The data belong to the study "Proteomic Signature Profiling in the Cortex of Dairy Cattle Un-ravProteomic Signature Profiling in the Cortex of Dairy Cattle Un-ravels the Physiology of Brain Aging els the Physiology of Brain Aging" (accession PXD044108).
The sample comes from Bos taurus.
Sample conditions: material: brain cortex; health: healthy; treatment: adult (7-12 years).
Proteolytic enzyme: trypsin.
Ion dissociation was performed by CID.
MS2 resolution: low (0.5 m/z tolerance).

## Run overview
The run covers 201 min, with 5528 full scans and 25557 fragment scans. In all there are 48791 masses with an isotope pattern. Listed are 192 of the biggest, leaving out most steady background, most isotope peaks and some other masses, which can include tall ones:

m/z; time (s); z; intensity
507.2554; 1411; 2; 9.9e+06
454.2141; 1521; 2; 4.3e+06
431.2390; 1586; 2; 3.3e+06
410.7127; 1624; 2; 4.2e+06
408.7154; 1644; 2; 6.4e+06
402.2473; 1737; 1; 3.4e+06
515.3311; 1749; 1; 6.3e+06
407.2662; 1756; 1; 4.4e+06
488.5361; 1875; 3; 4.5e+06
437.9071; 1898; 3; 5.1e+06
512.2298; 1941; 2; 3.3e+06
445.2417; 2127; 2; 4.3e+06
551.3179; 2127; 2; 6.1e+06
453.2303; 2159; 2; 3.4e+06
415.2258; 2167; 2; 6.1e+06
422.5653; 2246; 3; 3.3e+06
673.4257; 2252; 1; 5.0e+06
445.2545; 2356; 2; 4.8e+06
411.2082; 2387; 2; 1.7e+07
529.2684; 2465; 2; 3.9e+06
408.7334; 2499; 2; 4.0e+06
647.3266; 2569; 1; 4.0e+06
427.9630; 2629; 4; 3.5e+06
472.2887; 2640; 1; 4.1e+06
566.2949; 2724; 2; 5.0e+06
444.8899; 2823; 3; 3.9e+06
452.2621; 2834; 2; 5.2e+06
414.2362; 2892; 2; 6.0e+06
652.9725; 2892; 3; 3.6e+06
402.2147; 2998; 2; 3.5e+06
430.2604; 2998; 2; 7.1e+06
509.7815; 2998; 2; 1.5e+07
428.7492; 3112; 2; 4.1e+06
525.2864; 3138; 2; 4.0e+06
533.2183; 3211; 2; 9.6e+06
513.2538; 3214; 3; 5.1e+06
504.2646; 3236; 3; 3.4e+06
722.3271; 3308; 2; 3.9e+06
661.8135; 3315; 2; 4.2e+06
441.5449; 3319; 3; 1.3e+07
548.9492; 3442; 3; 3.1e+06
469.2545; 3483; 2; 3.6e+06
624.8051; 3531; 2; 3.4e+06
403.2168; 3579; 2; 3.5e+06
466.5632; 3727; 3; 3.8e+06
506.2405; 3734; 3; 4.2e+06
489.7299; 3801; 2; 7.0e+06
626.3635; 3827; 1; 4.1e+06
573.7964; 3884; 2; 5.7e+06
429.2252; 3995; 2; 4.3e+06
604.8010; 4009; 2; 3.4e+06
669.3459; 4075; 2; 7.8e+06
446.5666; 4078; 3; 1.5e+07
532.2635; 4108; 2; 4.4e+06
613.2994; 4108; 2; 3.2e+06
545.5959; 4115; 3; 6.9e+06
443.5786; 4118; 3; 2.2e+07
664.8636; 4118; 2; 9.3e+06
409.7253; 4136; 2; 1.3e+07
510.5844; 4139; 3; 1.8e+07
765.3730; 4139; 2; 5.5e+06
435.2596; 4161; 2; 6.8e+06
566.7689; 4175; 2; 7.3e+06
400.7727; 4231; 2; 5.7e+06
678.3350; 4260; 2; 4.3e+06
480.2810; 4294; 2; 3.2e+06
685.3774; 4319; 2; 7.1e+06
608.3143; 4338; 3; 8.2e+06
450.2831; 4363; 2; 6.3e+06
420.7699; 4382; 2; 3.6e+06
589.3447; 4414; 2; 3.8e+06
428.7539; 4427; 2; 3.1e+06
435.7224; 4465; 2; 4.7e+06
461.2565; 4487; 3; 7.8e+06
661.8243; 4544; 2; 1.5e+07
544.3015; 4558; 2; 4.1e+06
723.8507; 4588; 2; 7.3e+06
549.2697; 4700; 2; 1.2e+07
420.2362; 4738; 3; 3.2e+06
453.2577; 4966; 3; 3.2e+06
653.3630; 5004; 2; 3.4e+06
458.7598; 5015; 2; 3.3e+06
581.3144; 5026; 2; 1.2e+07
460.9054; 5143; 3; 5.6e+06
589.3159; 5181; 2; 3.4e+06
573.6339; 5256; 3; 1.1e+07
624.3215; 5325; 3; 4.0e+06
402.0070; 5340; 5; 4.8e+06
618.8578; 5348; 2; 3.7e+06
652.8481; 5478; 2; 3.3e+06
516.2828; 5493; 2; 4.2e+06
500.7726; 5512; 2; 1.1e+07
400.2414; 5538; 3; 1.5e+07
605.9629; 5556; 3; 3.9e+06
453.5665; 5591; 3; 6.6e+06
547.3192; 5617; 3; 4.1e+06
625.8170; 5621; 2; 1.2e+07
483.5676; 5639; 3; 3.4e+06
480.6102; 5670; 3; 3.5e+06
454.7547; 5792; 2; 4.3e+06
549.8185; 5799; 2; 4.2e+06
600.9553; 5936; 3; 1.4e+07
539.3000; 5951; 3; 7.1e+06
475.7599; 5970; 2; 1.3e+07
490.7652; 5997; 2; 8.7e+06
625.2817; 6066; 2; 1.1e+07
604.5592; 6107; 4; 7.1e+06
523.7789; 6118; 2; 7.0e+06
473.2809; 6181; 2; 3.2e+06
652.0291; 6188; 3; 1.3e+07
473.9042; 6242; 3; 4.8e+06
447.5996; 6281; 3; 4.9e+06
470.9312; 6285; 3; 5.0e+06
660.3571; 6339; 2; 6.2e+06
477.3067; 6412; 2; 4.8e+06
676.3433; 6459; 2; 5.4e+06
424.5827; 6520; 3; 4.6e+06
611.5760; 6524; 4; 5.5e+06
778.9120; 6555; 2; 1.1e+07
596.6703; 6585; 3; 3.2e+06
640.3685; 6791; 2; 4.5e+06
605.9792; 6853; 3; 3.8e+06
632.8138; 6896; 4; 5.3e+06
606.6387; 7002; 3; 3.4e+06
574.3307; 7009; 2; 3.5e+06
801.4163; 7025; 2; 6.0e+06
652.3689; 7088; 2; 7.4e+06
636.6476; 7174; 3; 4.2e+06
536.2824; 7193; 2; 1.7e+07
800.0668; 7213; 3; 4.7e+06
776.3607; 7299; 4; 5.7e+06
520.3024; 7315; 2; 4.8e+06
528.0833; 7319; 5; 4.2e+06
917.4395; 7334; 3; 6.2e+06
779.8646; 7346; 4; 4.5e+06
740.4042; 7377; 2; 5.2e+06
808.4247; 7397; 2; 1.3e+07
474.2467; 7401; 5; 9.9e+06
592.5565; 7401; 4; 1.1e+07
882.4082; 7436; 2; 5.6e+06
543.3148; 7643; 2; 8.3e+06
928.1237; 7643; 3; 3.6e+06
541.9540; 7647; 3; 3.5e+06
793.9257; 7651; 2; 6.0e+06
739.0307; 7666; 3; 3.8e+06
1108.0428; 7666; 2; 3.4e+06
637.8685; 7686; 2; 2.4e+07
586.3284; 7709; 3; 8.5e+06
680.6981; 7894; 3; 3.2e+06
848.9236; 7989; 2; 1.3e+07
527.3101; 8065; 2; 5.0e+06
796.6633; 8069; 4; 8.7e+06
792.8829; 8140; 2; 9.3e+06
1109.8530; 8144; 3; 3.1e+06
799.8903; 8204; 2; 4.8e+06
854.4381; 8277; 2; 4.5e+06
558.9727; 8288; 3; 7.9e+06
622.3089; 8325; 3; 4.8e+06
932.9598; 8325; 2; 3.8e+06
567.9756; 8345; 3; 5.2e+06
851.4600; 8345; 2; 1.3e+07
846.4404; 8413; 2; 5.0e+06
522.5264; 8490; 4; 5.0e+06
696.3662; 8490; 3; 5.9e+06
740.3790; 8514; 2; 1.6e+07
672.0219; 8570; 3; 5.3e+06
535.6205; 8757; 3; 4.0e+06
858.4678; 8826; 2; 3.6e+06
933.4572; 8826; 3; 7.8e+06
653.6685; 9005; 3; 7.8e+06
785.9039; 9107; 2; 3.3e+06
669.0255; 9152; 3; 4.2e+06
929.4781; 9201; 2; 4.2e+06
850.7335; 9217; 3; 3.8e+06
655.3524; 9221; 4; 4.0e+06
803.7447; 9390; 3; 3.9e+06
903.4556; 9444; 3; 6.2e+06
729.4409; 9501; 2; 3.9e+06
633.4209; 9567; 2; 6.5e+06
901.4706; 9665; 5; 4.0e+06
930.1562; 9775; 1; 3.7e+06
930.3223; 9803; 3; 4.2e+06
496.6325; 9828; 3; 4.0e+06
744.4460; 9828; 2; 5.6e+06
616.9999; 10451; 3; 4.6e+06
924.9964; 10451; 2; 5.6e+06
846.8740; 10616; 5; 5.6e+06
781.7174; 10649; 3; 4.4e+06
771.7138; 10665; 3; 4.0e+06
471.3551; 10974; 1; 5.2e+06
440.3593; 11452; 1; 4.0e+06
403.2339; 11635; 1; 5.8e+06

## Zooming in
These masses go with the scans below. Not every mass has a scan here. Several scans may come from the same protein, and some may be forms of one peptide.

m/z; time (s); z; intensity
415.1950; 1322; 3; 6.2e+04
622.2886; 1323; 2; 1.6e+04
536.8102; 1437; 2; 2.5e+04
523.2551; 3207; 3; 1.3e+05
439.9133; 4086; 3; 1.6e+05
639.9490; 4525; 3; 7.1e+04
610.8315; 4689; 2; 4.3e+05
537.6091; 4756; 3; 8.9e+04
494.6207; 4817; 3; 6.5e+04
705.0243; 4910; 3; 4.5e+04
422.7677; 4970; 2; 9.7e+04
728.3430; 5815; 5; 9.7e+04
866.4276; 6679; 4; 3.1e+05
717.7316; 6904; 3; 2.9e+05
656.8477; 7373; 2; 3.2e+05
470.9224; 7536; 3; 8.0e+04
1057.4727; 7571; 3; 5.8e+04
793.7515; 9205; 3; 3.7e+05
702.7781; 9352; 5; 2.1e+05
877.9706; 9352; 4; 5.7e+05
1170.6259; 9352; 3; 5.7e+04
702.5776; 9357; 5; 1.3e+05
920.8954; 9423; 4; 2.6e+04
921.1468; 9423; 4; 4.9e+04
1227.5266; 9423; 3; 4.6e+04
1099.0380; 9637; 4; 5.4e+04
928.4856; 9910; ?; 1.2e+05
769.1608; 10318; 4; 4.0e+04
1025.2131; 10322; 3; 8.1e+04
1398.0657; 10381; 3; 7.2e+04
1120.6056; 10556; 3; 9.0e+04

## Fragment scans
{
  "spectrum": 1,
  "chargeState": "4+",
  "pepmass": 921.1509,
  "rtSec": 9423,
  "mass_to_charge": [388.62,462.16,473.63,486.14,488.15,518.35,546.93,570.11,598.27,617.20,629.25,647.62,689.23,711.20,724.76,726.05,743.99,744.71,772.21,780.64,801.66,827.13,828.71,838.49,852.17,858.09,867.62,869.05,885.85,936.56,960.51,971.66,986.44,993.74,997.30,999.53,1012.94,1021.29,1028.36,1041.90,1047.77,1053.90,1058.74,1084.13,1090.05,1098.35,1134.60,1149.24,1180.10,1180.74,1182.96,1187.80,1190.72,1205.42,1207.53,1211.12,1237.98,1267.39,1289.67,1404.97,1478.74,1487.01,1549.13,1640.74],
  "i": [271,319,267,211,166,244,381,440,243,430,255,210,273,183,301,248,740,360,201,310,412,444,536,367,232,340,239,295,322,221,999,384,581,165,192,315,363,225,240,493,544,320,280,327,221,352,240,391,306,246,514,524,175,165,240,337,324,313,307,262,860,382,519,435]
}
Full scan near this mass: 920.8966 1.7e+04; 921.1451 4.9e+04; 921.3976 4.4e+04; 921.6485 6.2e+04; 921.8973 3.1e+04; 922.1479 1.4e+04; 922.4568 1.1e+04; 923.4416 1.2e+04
Best match: C(+57.02)LC(+57.02)LPGYGGDLC(+57.02)DVGLHFC(+57.02)SPGWDAFQGAC(+57.02)YK picked at isotope +1, outside chance, 35%; else anything else, favoured, 65%
From: Brevican core protein (BCAN, Q28062), if the peptide is right
Labelled peaks: 598.27 y5+; 743.99 y13++; 1098.35 b19++; 1237.98 y21++; 1404.97 b25++

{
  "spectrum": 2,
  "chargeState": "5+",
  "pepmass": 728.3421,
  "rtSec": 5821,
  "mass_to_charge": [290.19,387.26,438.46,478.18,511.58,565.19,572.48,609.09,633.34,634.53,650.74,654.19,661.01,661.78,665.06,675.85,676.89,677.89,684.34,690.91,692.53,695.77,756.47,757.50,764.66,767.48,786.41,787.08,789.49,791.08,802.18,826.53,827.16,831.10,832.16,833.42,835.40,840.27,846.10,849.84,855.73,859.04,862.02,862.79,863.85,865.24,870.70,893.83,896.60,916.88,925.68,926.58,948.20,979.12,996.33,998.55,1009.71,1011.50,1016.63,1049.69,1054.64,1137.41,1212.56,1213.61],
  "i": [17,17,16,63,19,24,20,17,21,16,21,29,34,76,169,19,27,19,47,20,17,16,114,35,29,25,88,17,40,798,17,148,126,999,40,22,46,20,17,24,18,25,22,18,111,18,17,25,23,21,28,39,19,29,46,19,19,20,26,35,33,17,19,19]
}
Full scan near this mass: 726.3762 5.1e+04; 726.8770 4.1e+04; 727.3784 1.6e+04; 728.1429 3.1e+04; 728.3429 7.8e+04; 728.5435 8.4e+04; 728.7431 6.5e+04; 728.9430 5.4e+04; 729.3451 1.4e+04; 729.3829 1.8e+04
Best match: WMC(+57.02)PSDRPLQSNDKEQLQTGWSVHPSGQPDR picked at isotope +1, outside chance, 30%; else WMC(+57.02)PSDRPLQSN(+0.98)DKEQLQTGWSVHPSGQPDR, outside chance, 20%; else WMC(+57.02)PSDRPLQ(+0.98)SNDKEQLQTGWSVHPSGQPDR, outside chance, 10%; else WMC(+57.02)PSDRPLQSNDKEQLQ(+0.98)TGWSVHPSGQPDR, outside chance, 10%; else anything else, outside chance, 30%
From: Rabphilin-3A (RPH3A, Q06846), if the peptide is right
Labelled peaks for the leading candidate: 478.18 b3+; 633.34 y11++; 756.47 y7+; 757.50 y7+ M+1; 826.53 y22-H2O+++ or y22-NH3+++; 863.85 y23-H2O+++

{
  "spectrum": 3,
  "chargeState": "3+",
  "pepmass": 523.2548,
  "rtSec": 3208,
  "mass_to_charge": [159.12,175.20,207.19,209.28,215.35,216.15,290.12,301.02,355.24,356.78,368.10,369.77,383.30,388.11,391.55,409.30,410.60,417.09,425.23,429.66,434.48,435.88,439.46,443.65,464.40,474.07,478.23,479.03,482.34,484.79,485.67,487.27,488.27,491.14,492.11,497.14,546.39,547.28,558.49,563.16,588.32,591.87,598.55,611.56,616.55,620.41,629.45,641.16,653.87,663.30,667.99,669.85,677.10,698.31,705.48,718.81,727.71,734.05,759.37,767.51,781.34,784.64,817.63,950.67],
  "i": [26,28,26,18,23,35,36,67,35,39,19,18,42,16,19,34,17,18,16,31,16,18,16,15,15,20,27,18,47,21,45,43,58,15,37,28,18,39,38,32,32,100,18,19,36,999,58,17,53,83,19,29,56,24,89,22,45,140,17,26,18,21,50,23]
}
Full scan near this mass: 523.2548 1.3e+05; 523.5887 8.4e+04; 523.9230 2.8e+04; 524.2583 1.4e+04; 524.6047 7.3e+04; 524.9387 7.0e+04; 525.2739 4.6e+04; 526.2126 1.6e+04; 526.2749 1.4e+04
Best match: TGGIGGYSAAGTREDR, secure, 99%
From: Rabphilin-3A (RPH3A, Q06846)
Labelled peaks: 159.12 b2+; 175.20 y1+; 216.15 b3+; 290.12 y2+; 588.32 b7-H2O+; 591.87 y11++; 620.41 y12++; 677.10 y13++; 705.48 y14++; 734.05 y15++

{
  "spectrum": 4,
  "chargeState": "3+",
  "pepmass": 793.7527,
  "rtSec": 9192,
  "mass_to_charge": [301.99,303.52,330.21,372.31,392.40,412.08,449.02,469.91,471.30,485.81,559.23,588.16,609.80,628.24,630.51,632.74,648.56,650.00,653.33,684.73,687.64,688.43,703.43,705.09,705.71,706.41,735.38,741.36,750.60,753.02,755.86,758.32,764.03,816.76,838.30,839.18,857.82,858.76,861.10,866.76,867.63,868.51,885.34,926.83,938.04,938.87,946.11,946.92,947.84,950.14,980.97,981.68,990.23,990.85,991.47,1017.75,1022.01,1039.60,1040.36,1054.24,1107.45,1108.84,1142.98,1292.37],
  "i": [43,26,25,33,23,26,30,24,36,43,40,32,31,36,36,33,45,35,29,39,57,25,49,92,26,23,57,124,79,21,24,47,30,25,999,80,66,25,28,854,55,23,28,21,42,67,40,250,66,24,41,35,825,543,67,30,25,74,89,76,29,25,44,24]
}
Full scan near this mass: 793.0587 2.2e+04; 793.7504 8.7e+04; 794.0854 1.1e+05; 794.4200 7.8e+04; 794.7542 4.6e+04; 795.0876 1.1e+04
Best match: MGLVSC(+57.02)GPPPELPLAEVFGRPR, probable, 90%
From: Brevican core protein (BCAN, Q28062)
Labelled peaks: 301.99 b3+; 705.09 b7+; 741.36 y13++; 838.30 y15++; 866.76 y16++; 946.92 y17++; 990.23 y18++; 1039.60 y19++

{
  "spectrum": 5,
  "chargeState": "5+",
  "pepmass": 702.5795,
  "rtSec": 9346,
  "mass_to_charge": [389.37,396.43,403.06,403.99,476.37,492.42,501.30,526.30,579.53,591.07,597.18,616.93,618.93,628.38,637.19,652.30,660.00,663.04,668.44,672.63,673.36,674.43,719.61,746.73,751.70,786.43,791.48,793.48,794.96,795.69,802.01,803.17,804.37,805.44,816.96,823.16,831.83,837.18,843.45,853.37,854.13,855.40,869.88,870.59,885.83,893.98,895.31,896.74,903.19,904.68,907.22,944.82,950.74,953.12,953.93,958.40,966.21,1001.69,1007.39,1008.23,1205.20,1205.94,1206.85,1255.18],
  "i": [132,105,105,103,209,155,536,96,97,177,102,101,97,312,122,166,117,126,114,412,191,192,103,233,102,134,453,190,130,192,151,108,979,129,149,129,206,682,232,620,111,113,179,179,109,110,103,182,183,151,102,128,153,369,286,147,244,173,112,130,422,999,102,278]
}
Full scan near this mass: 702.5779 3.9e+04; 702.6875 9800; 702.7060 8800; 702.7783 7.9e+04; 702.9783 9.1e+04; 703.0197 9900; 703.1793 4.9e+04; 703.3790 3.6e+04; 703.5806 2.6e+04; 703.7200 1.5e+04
Best match: LIQHAQIPPEDSEIITNMAHLGVPIVTDSTLR, secure, 99%
From: Syntaxin-binding protein 1 (STXBP1, P61763)
Labelled peaks: 389.37 y3+; 396.43 y7++; 403.06 b7++; 476.37 y4+; 492.42 b4+; 501.30 y9++; 579.53 y11++; 673.36 b6-H2O+; 674.43 b6-NH3+ or y6-H2O+; 786.43 b14++ or b7-H2O+; 791.48 y7+; 804.37 b7+; 805.44 b7+ M+1; 837.18 b23+++; 904.68 y8+; 950.74 b17++; 1001.69 y9+; 1205.20 b22++

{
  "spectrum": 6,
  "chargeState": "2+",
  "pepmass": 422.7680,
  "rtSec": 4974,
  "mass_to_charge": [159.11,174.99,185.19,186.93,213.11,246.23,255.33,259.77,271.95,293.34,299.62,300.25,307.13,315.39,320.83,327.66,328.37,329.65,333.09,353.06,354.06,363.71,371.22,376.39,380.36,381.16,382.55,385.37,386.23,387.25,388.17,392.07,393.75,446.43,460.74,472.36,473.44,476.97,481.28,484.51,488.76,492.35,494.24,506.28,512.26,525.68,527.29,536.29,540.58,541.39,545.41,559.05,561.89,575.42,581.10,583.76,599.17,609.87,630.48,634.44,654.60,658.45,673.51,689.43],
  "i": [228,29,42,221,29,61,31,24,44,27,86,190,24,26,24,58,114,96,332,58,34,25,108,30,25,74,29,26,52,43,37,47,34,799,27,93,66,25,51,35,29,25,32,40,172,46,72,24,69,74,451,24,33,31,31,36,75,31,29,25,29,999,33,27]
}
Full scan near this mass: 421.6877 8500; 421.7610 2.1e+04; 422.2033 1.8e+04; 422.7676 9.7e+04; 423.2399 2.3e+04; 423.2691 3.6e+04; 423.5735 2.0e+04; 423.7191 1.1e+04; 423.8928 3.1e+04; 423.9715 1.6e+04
Best match: SVLVLSAR, secure, 99%
From: Sepiapterin reductase (SPR, Q17QK8)
Labelled peaks: 159.11 a2+; 186.93 b2+; 246.23 y2+; 300.25 b3+; 329.65 y6++; 333.09 y3+; 446.43 y4+; 512.26 b5+; 545.41 y5+; 658.45 y6+

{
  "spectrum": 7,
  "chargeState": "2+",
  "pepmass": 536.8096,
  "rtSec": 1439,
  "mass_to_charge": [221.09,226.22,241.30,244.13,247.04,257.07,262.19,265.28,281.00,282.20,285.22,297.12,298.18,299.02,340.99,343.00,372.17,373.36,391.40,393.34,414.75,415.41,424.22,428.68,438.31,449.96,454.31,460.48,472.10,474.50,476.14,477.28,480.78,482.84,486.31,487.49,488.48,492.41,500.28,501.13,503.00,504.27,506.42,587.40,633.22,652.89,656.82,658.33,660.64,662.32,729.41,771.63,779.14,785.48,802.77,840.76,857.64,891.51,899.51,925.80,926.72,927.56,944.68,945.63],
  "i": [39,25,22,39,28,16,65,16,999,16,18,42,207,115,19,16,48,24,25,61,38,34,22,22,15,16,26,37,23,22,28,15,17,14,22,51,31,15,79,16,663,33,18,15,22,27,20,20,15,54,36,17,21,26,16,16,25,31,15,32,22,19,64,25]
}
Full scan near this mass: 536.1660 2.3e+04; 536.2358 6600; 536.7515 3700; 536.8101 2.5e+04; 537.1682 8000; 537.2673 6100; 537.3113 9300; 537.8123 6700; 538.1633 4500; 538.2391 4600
Best match: KSQAAVAQAAK, probable, 90%
From: Mitochondrial proton/calcium exchanger protein (LETM1, Q0VCA3)
Labelled peaks: 415.41 b4+; 486.31 b5+; 729.41 y8+; 857.64 y9+; 944.68 y10+; 945.63 y10+ M+1

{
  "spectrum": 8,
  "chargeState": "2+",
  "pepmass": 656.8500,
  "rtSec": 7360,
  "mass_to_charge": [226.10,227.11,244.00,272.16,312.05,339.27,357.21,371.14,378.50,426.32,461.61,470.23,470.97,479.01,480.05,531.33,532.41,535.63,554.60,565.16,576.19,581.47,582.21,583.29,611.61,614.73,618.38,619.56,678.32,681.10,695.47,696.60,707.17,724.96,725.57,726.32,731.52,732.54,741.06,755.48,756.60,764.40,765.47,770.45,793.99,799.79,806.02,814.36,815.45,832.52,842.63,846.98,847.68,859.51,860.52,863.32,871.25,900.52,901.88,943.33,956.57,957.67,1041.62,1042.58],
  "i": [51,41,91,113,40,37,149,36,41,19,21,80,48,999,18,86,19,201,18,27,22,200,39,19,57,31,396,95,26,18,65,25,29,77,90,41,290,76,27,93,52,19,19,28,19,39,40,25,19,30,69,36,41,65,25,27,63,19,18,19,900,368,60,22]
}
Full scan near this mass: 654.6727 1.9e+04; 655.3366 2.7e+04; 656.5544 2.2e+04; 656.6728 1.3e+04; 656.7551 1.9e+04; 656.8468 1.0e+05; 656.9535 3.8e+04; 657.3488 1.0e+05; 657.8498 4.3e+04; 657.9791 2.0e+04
Best match: WGLPQISC(+57.02)VPR, secure, 99%
From: Brevican core protein (BCAN, Q28062)
Labelled peaks: 226.10 b2-H2O+; 244.00 b2+; 272.16 y2+; 339.27 b3-H2O+; 357.21 b3+; 479.01 y8++; 531.33 y4+; 532.41 y4+ M+1; 535.63 y9++; 618.38 y5+; 619.56 y5+ M+1; 695.47 b6+; 696.60 b6+ M+1; 731.52 y6+; 732.54 y6+ M+1; 765.47 b7-NH3+; 859.51 y7+; 860.52 y7+ M+1; 956.57 y8+; 957.67 y8+ M+1; 1041.62 b9+; 1042.58 b9+ M+1

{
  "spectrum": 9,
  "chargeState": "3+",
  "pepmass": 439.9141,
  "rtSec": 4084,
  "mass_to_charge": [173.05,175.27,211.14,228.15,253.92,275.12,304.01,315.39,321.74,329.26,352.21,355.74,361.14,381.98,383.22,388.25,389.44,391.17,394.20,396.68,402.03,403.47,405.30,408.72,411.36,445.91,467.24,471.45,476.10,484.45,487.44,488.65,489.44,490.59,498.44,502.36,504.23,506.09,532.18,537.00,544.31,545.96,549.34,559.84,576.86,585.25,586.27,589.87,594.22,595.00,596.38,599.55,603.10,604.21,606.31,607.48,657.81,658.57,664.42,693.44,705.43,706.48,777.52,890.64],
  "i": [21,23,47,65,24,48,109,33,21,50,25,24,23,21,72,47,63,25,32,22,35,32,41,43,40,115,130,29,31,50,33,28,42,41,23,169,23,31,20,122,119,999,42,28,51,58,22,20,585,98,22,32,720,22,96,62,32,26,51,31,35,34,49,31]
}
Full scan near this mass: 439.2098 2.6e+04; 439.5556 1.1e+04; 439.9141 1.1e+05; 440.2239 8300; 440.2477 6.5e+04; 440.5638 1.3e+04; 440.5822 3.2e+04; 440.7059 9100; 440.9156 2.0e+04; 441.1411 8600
Best match: INSIIIDNC(+57.02)KK, secure, 99%
From: Adenylyl cyclase-associated protein (CAP2, A0A3Q1MG38)
Labelled peaks: 228.15 b2+; 445.91 y7++; 502.36 y8++; 537.00 y9-H2O++; 545.96 y9++; 549.34 y4+; 594.22 y10-H2O++ or y10-NH3++; 603.10 y10++; 664.42 y5+; 777.52 y6+; 890.64 y7+

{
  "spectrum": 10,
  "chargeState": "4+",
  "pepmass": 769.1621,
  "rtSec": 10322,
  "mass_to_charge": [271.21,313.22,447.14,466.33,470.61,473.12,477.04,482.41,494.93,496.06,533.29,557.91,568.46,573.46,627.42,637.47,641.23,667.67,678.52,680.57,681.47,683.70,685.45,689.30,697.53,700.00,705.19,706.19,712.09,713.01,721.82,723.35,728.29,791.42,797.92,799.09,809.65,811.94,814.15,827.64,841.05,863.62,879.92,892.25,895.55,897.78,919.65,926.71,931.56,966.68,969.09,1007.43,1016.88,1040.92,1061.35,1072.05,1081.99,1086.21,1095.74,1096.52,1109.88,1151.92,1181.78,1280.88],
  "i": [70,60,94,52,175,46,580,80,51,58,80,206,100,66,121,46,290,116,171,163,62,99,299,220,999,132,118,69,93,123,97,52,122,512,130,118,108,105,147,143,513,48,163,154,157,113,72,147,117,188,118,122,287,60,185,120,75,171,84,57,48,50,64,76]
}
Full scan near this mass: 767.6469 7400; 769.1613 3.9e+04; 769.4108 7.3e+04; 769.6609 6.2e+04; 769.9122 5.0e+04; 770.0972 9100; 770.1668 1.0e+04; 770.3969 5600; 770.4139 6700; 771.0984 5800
Best match: VPADLGAETGLQQLVGALC(+57.02)DLPRPEGLQR, probable, 90%
From: Sepiapterin reductase (SPR, Q17QK8)
Labelled peaks: 473.12 y4+; 477.04 y8++; 533.29 y9++; 697.53 b14++; 721.82 y19+++; 791.42 y14++; 841.05 y15++; 897.78 y16++; 1081.99 y19++

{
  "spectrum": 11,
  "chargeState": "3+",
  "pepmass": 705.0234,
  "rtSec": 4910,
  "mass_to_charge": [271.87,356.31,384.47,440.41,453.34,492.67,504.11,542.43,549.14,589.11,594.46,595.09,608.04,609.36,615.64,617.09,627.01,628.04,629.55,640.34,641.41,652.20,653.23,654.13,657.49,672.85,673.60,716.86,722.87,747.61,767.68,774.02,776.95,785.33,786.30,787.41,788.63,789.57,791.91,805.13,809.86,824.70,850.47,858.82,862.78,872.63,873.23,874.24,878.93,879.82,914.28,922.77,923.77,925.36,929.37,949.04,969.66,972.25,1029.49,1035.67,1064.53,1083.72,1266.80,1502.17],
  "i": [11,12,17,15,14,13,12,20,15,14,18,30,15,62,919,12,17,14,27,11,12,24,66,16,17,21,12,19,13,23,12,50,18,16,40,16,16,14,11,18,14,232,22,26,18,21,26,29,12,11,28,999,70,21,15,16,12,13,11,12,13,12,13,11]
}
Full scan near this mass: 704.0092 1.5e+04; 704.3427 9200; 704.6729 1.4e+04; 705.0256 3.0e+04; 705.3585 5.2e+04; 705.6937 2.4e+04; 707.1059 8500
Best match: VGIPVTDEN(+0.98)GNRLGESANAAK, favoured, 70%; else VGIPVTDENGN(+0.98)RLGESANAAK, outside chance, 15%; else anything else, outside chance, 15%
Too few site-determining ions to place the modification firmly.
From: Sideroflexin-1 (SFXN1, Q5E9M8)
Labelled peaks for the leading candidate: 615.64 y18+++; 652.20 y13++; 653.23 y19+++; 747.61 y8+; 774.02 y15++; 824.70 y16++; 874.24 y17++; 922.77 y18++

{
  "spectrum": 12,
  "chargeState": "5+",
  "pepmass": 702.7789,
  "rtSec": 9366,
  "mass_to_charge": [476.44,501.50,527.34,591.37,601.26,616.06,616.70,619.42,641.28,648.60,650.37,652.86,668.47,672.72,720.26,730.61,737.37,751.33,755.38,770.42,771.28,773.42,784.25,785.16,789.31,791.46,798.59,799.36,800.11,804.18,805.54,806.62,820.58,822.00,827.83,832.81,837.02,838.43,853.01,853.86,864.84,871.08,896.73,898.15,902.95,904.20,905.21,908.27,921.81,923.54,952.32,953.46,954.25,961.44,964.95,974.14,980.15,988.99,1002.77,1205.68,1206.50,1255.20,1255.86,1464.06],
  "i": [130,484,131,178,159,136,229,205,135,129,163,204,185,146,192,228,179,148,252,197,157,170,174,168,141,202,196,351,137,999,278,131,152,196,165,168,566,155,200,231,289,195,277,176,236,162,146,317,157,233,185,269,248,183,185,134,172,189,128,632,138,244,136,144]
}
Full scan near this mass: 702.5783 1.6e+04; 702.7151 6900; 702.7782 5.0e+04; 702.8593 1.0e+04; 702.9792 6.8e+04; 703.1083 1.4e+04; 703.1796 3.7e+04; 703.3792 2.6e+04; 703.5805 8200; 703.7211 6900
Best match: LIQHAQIPPEDSEIITNMAHLGVPIVTDSTLR picked at isotope +1, outside chance, 20%; else LIQHAQIPPEDSEIITN(+0.98)MAHLGVPIVTDSTLR, outside chance, 15%; else anything else, favoured, 65%
From: Syntaxin-binding protein 1 (STXBP1, P61763), if the peptide is right
Labelled peaks for the leading candidate: 476.44 y4+; 501.50 y9++; 591.37 y5+; 773.42 y7-H2O+; 791.46 y7+; 804.18 b22+++ or b7+; 805.54 y15++; 837.02 b23+++

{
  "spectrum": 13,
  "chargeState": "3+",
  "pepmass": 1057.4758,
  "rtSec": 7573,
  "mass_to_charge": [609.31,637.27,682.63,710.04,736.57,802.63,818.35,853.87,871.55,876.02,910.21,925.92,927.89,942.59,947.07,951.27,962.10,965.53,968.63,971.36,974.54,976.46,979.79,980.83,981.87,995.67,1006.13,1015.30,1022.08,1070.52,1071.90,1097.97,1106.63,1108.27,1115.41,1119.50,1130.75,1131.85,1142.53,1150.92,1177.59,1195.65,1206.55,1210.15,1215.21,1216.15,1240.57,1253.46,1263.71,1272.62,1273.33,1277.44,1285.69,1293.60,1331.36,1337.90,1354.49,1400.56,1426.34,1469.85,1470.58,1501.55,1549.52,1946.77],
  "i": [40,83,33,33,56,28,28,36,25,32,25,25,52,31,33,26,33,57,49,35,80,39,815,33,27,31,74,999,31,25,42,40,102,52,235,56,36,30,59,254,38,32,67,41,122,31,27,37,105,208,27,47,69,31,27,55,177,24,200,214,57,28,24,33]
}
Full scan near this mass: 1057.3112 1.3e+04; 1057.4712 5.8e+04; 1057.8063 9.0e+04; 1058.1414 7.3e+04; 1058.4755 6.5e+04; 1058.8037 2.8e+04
Best match: TMSGSYDEASLAPEETTDSFWEVGNYKR, secure, 99%
From: Protein kinase C and casein kinase substrate in neurons protein 1 (PACSIN1, A0AAF6Z274)
Labelled peaks: 609.31 b6-H2O+; 637.27 y5+; 736.57 y6+; 871.55 b8+; 942.59 b9+; 974.54 y26-H2O+++ or y26-NH3+++; 979.79 y16++; 1015.30 y17++; 1115.41 y19++; 1142.53 b11+; 1150.92 y20++; 1215.21 y21++; 1263.71 y22-H2O++; 1272.62 y22++; 1285.69 y10+; 1354.49 y23++; 1400.56 y11+; 1426.34 y25++; 1469.85 y26++

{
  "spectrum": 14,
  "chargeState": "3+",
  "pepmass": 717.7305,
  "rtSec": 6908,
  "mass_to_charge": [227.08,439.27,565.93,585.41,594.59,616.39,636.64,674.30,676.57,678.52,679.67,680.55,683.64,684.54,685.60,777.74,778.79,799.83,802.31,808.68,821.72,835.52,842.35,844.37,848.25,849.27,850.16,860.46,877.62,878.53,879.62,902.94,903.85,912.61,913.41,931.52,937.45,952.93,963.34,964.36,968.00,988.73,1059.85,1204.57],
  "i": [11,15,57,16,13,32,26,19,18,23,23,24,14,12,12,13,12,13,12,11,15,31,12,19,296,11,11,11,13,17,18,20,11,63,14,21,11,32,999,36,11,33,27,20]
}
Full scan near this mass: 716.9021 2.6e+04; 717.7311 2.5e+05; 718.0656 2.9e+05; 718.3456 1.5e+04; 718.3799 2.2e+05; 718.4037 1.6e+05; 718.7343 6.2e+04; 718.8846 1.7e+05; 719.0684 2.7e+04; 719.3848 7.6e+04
Best match: LITEPTEIMVSERPPKPLT, probable, 90%
From: Adenylyl cyclase-associated protein (CAP2, A0A3Q1MG38)
Labelled peaks: 565.93 y15+++; 848.25 y15++; 912.61 y16++; 963.34 y17++

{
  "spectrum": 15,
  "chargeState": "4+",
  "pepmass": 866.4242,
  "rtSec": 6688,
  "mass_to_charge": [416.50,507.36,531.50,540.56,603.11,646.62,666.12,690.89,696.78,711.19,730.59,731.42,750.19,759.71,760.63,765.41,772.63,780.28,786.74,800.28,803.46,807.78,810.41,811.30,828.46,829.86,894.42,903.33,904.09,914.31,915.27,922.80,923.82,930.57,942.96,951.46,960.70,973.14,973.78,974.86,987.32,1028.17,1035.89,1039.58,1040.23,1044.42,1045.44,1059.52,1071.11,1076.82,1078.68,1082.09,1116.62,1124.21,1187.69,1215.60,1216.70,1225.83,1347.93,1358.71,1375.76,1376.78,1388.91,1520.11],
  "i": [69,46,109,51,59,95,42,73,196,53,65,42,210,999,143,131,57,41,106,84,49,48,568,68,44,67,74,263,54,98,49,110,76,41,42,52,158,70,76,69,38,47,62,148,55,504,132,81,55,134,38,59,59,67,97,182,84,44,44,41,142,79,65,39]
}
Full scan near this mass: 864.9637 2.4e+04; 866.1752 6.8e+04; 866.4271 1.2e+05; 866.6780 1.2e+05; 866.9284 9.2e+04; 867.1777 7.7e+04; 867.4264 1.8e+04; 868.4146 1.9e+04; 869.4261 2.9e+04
Best match: AFQFVEAHGEVC(+57.02)PAN(+0.98)WTPESPTIKPHPTASR, uncertain, 50%; else anything else, uncertain, 50%
From: Thioredoxin-dependent peroxide reductase, mitochondrial (PRDX3, P35705), if the peptide is right
Labelled peaks: 531.50 y5+; 646.62 y12++; 696.78 y19+++; 711.19 y13++; 750.19 y20+++; 759.71 y14++; 765.41 y7+; 772.63 b14++; 810.41 y15++; 829.86 b15++; 903.33 y16++; 922.80 b16++; 930.57 b8+; 960.70 y17++; 973.78 b17++; 1039.58 y28+++; 1044.42 y19++ or b28+++; 1116.62 b10+; 1187.69 y11-NH3+ or a11+; 1215.60 b11+; 1216.70 b11+ M+1; 1358.71 b12-NH3+; 1375.76 b12+; 1376.78 b12+ M+1

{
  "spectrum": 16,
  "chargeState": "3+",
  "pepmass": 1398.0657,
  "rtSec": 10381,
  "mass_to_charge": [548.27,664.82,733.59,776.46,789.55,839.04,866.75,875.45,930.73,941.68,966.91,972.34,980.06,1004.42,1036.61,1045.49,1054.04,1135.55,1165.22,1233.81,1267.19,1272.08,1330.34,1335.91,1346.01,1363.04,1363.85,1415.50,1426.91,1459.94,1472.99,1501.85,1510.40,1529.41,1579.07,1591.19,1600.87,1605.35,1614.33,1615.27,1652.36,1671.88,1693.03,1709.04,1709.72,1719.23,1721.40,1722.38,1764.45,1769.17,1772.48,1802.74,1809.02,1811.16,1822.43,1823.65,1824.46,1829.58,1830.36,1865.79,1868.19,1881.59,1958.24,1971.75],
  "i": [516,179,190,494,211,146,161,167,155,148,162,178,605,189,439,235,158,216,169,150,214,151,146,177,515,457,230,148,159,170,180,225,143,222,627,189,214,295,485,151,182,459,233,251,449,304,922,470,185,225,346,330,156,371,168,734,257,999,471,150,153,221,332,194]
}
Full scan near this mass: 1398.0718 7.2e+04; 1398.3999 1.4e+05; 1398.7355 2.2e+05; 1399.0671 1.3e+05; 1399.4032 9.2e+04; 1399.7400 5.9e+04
Best match: AVDHINTTIAPVLISSGLSVVEQEKLDNLMLDLDGTENK, probable, 90%
From: phosphopyruvate hydratase (ENO2, A6QR19)
Labelled peaks: 548.27 y5+; 776.46 y7+; 1004.42 y9+; 1036.61 b10+; 1135.55 y10+; 1346.01 b13+; 1472.99 b28++; 1529.41 b29++; 1579.07 y29++; 1614.33 y30++; 1671.88 b17-H2O+; 1709.04 b32++; 1719.23 y15+; 1721.40 y32++

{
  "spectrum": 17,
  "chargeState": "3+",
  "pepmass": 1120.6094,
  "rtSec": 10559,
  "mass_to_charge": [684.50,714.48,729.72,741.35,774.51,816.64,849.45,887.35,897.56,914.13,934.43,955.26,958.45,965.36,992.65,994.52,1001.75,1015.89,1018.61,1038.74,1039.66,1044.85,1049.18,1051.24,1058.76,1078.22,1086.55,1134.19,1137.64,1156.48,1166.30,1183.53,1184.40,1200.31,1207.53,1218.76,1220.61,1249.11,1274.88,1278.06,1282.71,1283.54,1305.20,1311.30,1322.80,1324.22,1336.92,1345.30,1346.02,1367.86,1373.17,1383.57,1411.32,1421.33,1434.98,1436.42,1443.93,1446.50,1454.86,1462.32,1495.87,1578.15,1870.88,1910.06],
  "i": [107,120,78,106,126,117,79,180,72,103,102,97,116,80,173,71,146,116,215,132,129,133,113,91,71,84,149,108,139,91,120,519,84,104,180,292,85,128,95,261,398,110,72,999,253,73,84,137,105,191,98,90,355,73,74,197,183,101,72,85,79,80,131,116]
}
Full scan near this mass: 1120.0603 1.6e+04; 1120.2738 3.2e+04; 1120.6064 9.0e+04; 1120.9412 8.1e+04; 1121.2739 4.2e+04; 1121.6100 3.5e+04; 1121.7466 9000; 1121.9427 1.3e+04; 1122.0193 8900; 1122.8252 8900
Best match: TYATTSIGGAAGLVVSAYSVALKTPTSFLEGVAR picked at isotope +1, uncertain, 60%; else anything else, uncertain, 40%
From: NADH dehydrogenase [ubiquinone] 1 alpha subcomplex subunit 11 (NDUFA11, Q8HXG6), if the peptide is right
Labelled peaks: 774.51 y7-NH3+; 994.52 b11+; 1018.61 b22-H2O++; 1058.76 y10-H2O+; 1183.53 y23++; 1218.76 y24++; 1282.71 y26++; 1311.30 y27++; 1367.86 y28++; 1411.32 y29++; 1910.06 y18+

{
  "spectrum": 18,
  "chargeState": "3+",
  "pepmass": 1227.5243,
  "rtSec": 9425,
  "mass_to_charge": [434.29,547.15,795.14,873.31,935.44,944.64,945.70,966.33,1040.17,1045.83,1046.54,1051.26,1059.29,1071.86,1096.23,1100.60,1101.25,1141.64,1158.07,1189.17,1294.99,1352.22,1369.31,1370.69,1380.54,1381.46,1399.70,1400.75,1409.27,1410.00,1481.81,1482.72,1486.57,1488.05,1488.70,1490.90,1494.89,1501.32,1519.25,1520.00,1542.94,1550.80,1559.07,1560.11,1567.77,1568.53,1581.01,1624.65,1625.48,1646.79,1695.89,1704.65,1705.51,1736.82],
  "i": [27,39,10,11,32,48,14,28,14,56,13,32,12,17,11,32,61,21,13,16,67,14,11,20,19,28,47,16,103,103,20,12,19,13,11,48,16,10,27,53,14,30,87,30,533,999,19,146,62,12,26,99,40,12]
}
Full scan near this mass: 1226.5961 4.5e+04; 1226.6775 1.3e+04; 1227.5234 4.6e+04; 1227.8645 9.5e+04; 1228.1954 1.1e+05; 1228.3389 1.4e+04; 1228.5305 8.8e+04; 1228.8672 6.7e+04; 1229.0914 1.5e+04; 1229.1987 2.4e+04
Best match: C(+57.02)LC(+57.02)LPGYGGDLC(+57.02)DVGLHFC(+57.02)SPGWDAFQGAC(+57.02)YK, secure, 99%
From: Brevican core protein (BCAN, Q28062)
Labelled peaks: 434.29 b3+; 935.44 b17-H2O++; 966.33 y16++; 1045.83 y28+++; 1051.26 y18++; 1100.60 y19++; 1141.64 b20++; 1294.99 y22++; 1399.70 y12+; 1400.75 y12+ M+1; 1409.27 y25++; 1490.90 y26++; 1519.25 y27++; 1559.07 y28-H2O++; 1567.77 y28++; 1624.65 y29++; 1704.65 y30++

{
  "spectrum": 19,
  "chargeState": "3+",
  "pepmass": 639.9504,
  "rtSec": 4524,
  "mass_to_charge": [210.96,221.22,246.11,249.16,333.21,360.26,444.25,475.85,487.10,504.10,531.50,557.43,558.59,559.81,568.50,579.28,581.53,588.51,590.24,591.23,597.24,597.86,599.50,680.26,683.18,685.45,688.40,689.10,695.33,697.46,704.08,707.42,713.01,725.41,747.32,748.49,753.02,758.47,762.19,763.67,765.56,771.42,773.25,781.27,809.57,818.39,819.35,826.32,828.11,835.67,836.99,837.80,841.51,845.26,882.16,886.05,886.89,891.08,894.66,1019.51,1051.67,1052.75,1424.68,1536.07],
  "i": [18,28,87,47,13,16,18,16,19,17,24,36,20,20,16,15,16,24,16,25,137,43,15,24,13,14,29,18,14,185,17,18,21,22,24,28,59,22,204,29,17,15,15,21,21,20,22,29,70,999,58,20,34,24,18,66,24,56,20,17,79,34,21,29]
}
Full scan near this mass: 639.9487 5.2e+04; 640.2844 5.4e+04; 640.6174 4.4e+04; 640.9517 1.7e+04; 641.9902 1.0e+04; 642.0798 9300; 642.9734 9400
Best match: FTFEEAGEEC(+57.02)KTQDAR, secure, 99%
From: Versican core protein (VCAN, P81282)
Labelled peaks: 221.22 a2+; 246.11 y2+; 249.16 b2+; 557.43 y14+++; 559.81 y9-H2O++; 597.24 y10++; 688.40 y12-H2O++; 697.46 y12++; 725.41 b6+; 762.19 y13++; 826.32 y14-H2O++; 835.67 y14++; 836.99 b14++; 886.05 y15++

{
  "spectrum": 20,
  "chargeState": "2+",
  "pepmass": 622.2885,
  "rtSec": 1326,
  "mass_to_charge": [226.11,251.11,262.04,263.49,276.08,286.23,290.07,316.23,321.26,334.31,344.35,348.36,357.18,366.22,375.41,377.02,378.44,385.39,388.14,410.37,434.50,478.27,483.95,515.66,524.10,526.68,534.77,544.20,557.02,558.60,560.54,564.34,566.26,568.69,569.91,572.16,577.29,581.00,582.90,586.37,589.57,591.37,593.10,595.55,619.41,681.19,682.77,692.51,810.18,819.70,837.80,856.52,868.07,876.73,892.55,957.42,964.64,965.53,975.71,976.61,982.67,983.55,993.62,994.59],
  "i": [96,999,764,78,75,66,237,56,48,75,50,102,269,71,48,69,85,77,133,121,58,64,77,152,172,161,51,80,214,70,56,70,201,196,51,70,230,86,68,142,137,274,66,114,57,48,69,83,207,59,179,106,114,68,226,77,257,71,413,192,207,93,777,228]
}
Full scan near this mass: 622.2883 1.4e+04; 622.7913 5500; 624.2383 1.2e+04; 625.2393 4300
Best match: LHTGSEGQGDSR, secure, 99%
From: RAP1 GTPase activating protein 2 (RAP1GAP2, A0A3Q1LME0)
Labelled peaks: 251.11 b2+; 262.04 y2+; 334.31 b3-H2O+; 478.27 b5-H2O+; 619.41 y6+; 892.55 y9+; 982.67 b10+; 983.55 b10+ M+1; 993.62 y10+; 994.59 y10+ M+1

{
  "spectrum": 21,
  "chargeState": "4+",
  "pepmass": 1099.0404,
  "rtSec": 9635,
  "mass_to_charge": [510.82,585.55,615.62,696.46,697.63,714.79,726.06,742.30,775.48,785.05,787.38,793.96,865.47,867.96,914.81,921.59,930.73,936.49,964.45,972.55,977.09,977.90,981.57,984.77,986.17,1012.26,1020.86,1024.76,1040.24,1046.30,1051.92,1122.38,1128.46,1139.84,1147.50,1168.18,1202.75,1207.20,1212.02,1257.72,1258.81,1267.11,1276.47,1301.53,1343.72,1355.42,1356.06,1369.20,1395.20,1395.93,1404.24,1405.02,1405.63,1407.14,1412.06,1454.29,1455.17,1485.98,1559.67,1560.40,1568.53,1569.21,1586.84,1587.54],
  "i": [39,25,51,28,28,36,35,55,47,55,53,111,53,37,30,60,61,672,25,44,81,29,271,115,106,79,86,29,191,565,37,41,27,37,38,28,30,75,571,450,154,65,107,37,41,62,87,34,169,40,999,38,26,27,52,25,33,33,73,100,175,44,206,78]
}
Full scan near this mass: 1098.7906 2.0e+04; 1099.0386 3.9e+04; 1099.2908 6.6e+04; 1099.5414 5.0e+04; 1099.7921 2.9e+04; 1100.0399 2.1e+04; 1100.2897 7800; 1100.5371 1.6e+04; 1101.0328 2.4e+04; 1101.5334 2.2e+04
Best match: RSDSYQEDIYPMTPGTEPALTPDEWLGGIN(+0.98)RDPVLMSLK, favoured, 70%; else RSDSYQEDIYPMTPGTEPALTPDEWLGGINRDPVLMSLK picked at isotope +1, outside chance, 5%; else anything else, outside chance, 25%
A deamidated peptide is hard to tell from a heavier isotope of the unmodified one.
From: Coronin (CORO2B, A0A3Q1MRD3), if the peptide is right
Labelled peaks for the leading candidate: 793.96 b13++; 921.59 b16++; 936.49 y26+++; 977.09 b17-H2O++; 981.57 b8+; 986.17 b17++; 1046.30 y29+++; 1128.46 y20++; 1212.02 y22++; 1257.72 b10+; 1258.81 b10+ M+1; 1356.06 y25++; 1395.20 y26-H2O++; 1404.24 y26++; 1455.17 y27++; 1569.21 y29++; 1586.84 b13+

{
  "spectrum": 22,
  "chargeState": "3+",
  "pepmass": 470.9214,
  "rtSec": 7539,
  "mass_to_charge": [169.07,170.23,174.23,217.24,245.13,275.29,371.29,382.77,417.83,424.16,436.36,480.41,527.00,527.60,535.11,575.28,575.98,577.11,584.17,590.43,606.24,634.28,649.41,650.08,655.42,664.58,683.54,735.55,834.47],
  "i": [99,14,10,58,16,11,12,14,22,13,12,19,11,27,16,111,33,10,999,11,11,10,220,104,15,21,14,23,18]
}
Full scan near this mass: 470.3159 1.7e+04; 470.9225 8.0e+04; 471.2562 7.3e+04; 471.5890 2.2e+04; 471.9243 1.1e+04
Best match: LMNSMVAEFLKK, secure, 99%
From: Adenylyl cyclase-associated protein (CAP2, A0A3Q1MG38)
Labelled peaks: 217.24 a2+; 417.83 y7++; 575.28 y10-H2O++ or y10-NH3++; 584.17 y10++; 649.41 y11++; 664.58 y5+; 735.55 y6+

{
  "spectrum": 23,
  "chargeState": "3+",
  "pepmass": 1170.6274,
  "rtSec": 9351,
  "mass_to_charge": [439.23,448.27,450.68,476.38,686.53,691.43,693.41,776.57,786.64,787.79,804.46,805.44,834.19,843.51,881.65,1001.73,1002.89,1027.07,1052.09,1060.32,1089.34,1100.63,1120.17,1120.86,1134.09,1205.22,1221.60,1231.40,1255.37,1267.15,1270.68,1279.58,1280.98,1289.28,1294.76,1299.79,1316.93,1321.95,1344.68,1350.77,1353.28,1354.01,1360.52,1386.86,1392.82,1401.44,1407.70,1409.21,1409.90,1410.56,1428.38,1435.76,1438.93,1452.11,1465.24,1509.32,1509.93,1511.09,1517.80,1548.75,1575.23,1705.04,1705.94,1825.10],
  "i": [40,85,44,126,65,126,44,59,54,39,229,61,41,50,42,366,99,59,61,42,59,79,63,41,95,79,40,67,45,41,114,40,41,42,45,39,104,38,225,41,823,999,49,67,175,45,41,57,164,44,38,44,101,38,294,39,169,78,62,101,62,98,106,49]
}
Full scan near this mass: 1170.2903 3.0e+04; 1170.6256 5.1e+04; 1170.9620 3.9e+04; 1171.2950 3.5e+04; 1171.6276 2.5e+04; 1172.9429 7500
Best match: LIQHAQIPPEDSEIITNMAHLGVPIVTDSTLR picked at isotope +1, probable, 90%
From: Syntaxin-binding protein 1 (STXBP1, P61763)
Labelled peaks: 476.38 y4+; 691.43 b6+; 804.46 b7+; 1001.73 y9+; 1002.89 y9+ M+1; 1100.63 y10+; 1120.17 b20++; 1134.09 y21++; 1205.22 b22++; 1270.68 y12+; 1344.68 y25-NH3++ or y25-H2O++; 1350.77 b25-H2O++; 1353.28 y25++; 1407.70 y13+; 1409.21 b26++; 1409.90 y26++; 1465.24 y27-NH3++ or y27-H2O++; 1509.32 y28++; 1825.10 y17+

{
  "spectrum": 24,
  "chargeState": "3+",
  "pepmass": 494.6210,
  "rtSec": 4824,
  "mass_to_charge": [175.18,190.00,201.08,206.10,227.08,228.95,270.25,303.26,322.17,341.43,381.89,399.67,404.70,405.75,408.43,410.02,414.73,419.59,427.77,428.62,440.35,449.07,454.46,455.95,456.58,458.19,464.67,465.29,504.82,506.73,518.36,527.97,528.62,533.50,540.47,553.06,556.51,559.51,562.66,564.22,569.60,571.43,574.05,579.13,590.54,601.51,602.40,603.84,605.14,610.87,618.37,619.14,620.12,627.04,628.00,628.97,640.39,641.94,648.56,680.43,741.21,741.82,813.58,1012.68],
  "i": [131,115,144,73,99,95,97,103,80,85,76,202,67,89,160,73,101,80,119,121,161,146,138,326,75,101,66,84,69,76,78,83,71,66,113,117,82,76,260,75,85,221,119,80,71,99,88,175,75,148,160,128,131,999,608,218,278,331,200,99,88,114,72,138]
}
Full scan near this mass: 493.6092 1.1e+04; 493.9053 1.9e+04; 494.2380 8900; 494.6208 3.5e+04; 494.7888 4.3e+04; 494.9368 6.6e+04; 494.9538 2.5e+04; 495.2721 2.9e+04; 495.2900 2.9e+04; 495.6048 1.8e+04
Best match: VKIESALTSLHQR, secure, 99%
From: Neuronal pentraxin 1 (NPTX1, E1BIM6)
Labelled peaks: 175.18 y1+; 303.26 y2+; 341.43 b3+; 427.77 y7++; 440.35 y3+; 465.29 b9++; 506.73 y9++; 571.43 y10++; 590.54 b11++; 640.39 y5+; 1012.68 y9+

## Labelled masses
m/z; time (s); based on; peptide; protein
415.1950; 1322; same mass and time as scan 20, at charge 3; LHTGSEGQGDSR; RAP1GAP2
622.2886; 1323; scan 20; LHTGSEGQGDSR; RAP1GAP2
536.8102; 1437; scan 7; KSQAAVAQAAK; LETM1
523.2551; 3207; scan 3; TGGIGGYSAAGTREDR; RPH3A
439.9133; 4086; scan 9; INSIIIDNC(+57.02)KK; CAP2
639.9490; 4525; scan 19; FTFEEAGEEC(+57.02)KTQDAR; VCAN
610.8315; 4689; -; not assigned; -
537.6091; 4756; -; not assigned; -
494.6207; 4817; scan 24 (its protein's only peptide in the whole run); VKIESALTSLHQR; NPTX1 (rests on one peptide)
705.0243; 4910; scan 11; VGIPVTDEN(+0.98)GNRLGESANAAK (site uncertain); SFXN1
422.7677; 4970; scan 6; SVLVLSAR; SPR
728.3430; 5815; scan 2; WMC(+57.02)PSDRPLQSNDKEQLQTGWSVHPSGQPDR picked at isotope +1 (only a guess); RPH3A, if the peptide is right
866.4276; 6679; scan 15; AFQFVEAHGEVC(+57.02)PAN(+0.98)WTPESPTIKPHPTASR (only a guess); PRDX3, if the peptide is right
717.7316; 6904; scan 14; LITEPTEIMVSERPPKPLT; CAP2
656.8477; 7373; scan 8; WGLPQISC(+57.02)VPR; BCAN
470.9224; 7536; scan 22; LMNSMVAEFLKK; CAP2
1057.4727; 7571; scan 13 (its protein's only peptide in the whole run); TMSGSYDEASLAPEETTDSFWEVGNYKR; PACSIN1 (rests on one peptide)
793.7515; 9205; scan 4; MGLVSC(+57.02)GPPPELPLAEVFGRPR; BCAN
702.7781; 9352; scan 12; LIQHAQIPPEDSEIITNMAHLGVPIVTDSTLR picked at isotope +1 (only a guess); STXBP1, if the peptide is right
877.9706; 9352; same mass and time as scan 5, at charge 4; LIQHAQIPPEDSEIITNMAHLGVPIVTDSTLR; STXBP1
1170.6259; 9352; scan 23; LIQHAQIPPEDSEIITNMAHLGVPIVTDSTLR picked at isotope +1; STXBP1
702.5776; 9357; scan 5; LIQHAQIPPEDSEIITNMAHLGVPIVTDSTLR; STXBP1
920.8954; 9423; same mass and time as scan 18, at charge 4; C(+57.02)LC(+57.02)LPGYGGDLC(+57.02)DVGLHFC(+57.02)SPGWDAFQGAC(+57.02)YK; BCAN
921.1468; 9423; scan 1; C(+57.02)LC(+57.02)LPGYGGDLC(+57.02)DVGLHFC(+57.02)SPGWDAFQGAC(+57.02)YK picked at isotope +1 (only a guess); BCAN, if the peptide is right
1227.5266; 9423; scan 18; C(+57.02)LC(+57.02)LPGYGGDLC(+57.02)DVGLHFC(+57.02)SPGWDAFQGAC(+57.02)YK; BCAN
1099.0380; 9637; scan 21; RSDSYQEDIYPMTPGTEPALTPDEWLGGIN(+0.98)RDPVLMSLK (uncertain); CORO2B, if the peptide is right
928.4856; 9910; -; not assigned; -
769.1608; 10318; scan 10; VPADLGAETGLQQLVGALC(+57.02)DLPRPEGLQR; SPR
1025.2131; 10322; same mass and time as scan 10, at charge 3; VPADLGAETGLQQLVGALC(+57.02)DLPRPEGLQR; SPR
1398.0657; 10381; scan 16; AVDHINTTIAPVLISSGLSVVEQEKLDNLMLDLDGTENK; ENO2
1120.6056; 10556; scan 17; TYATTSIGGAAGLVVSAYSVALKTPTSFLEGVAR picked at isotope +1 (uncertain); NDUFA11, if the peptide is right

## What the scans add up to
- Scans 4, 8 and 18: 3 peptides of Brevican core protein (BCAN, Q28062). These scans cover residues 671-702, 811-832 and 865-875 of its 912 residues. Scan 1 may belong here too.
- Scans 6 and 10: 2 peptides of Sepiapterin reductase (SPR, Q17QK8). These scans cover residues 41-48 and 72-100 of its 267 residues.
- Scans 9, 14 and 22: 3 peptides of Adenylyl cyclase-associated protein (CAP2, A0A3Q1MG38). These scans cover residues 59-70, 377-387 and 475-493 of its 493 residues.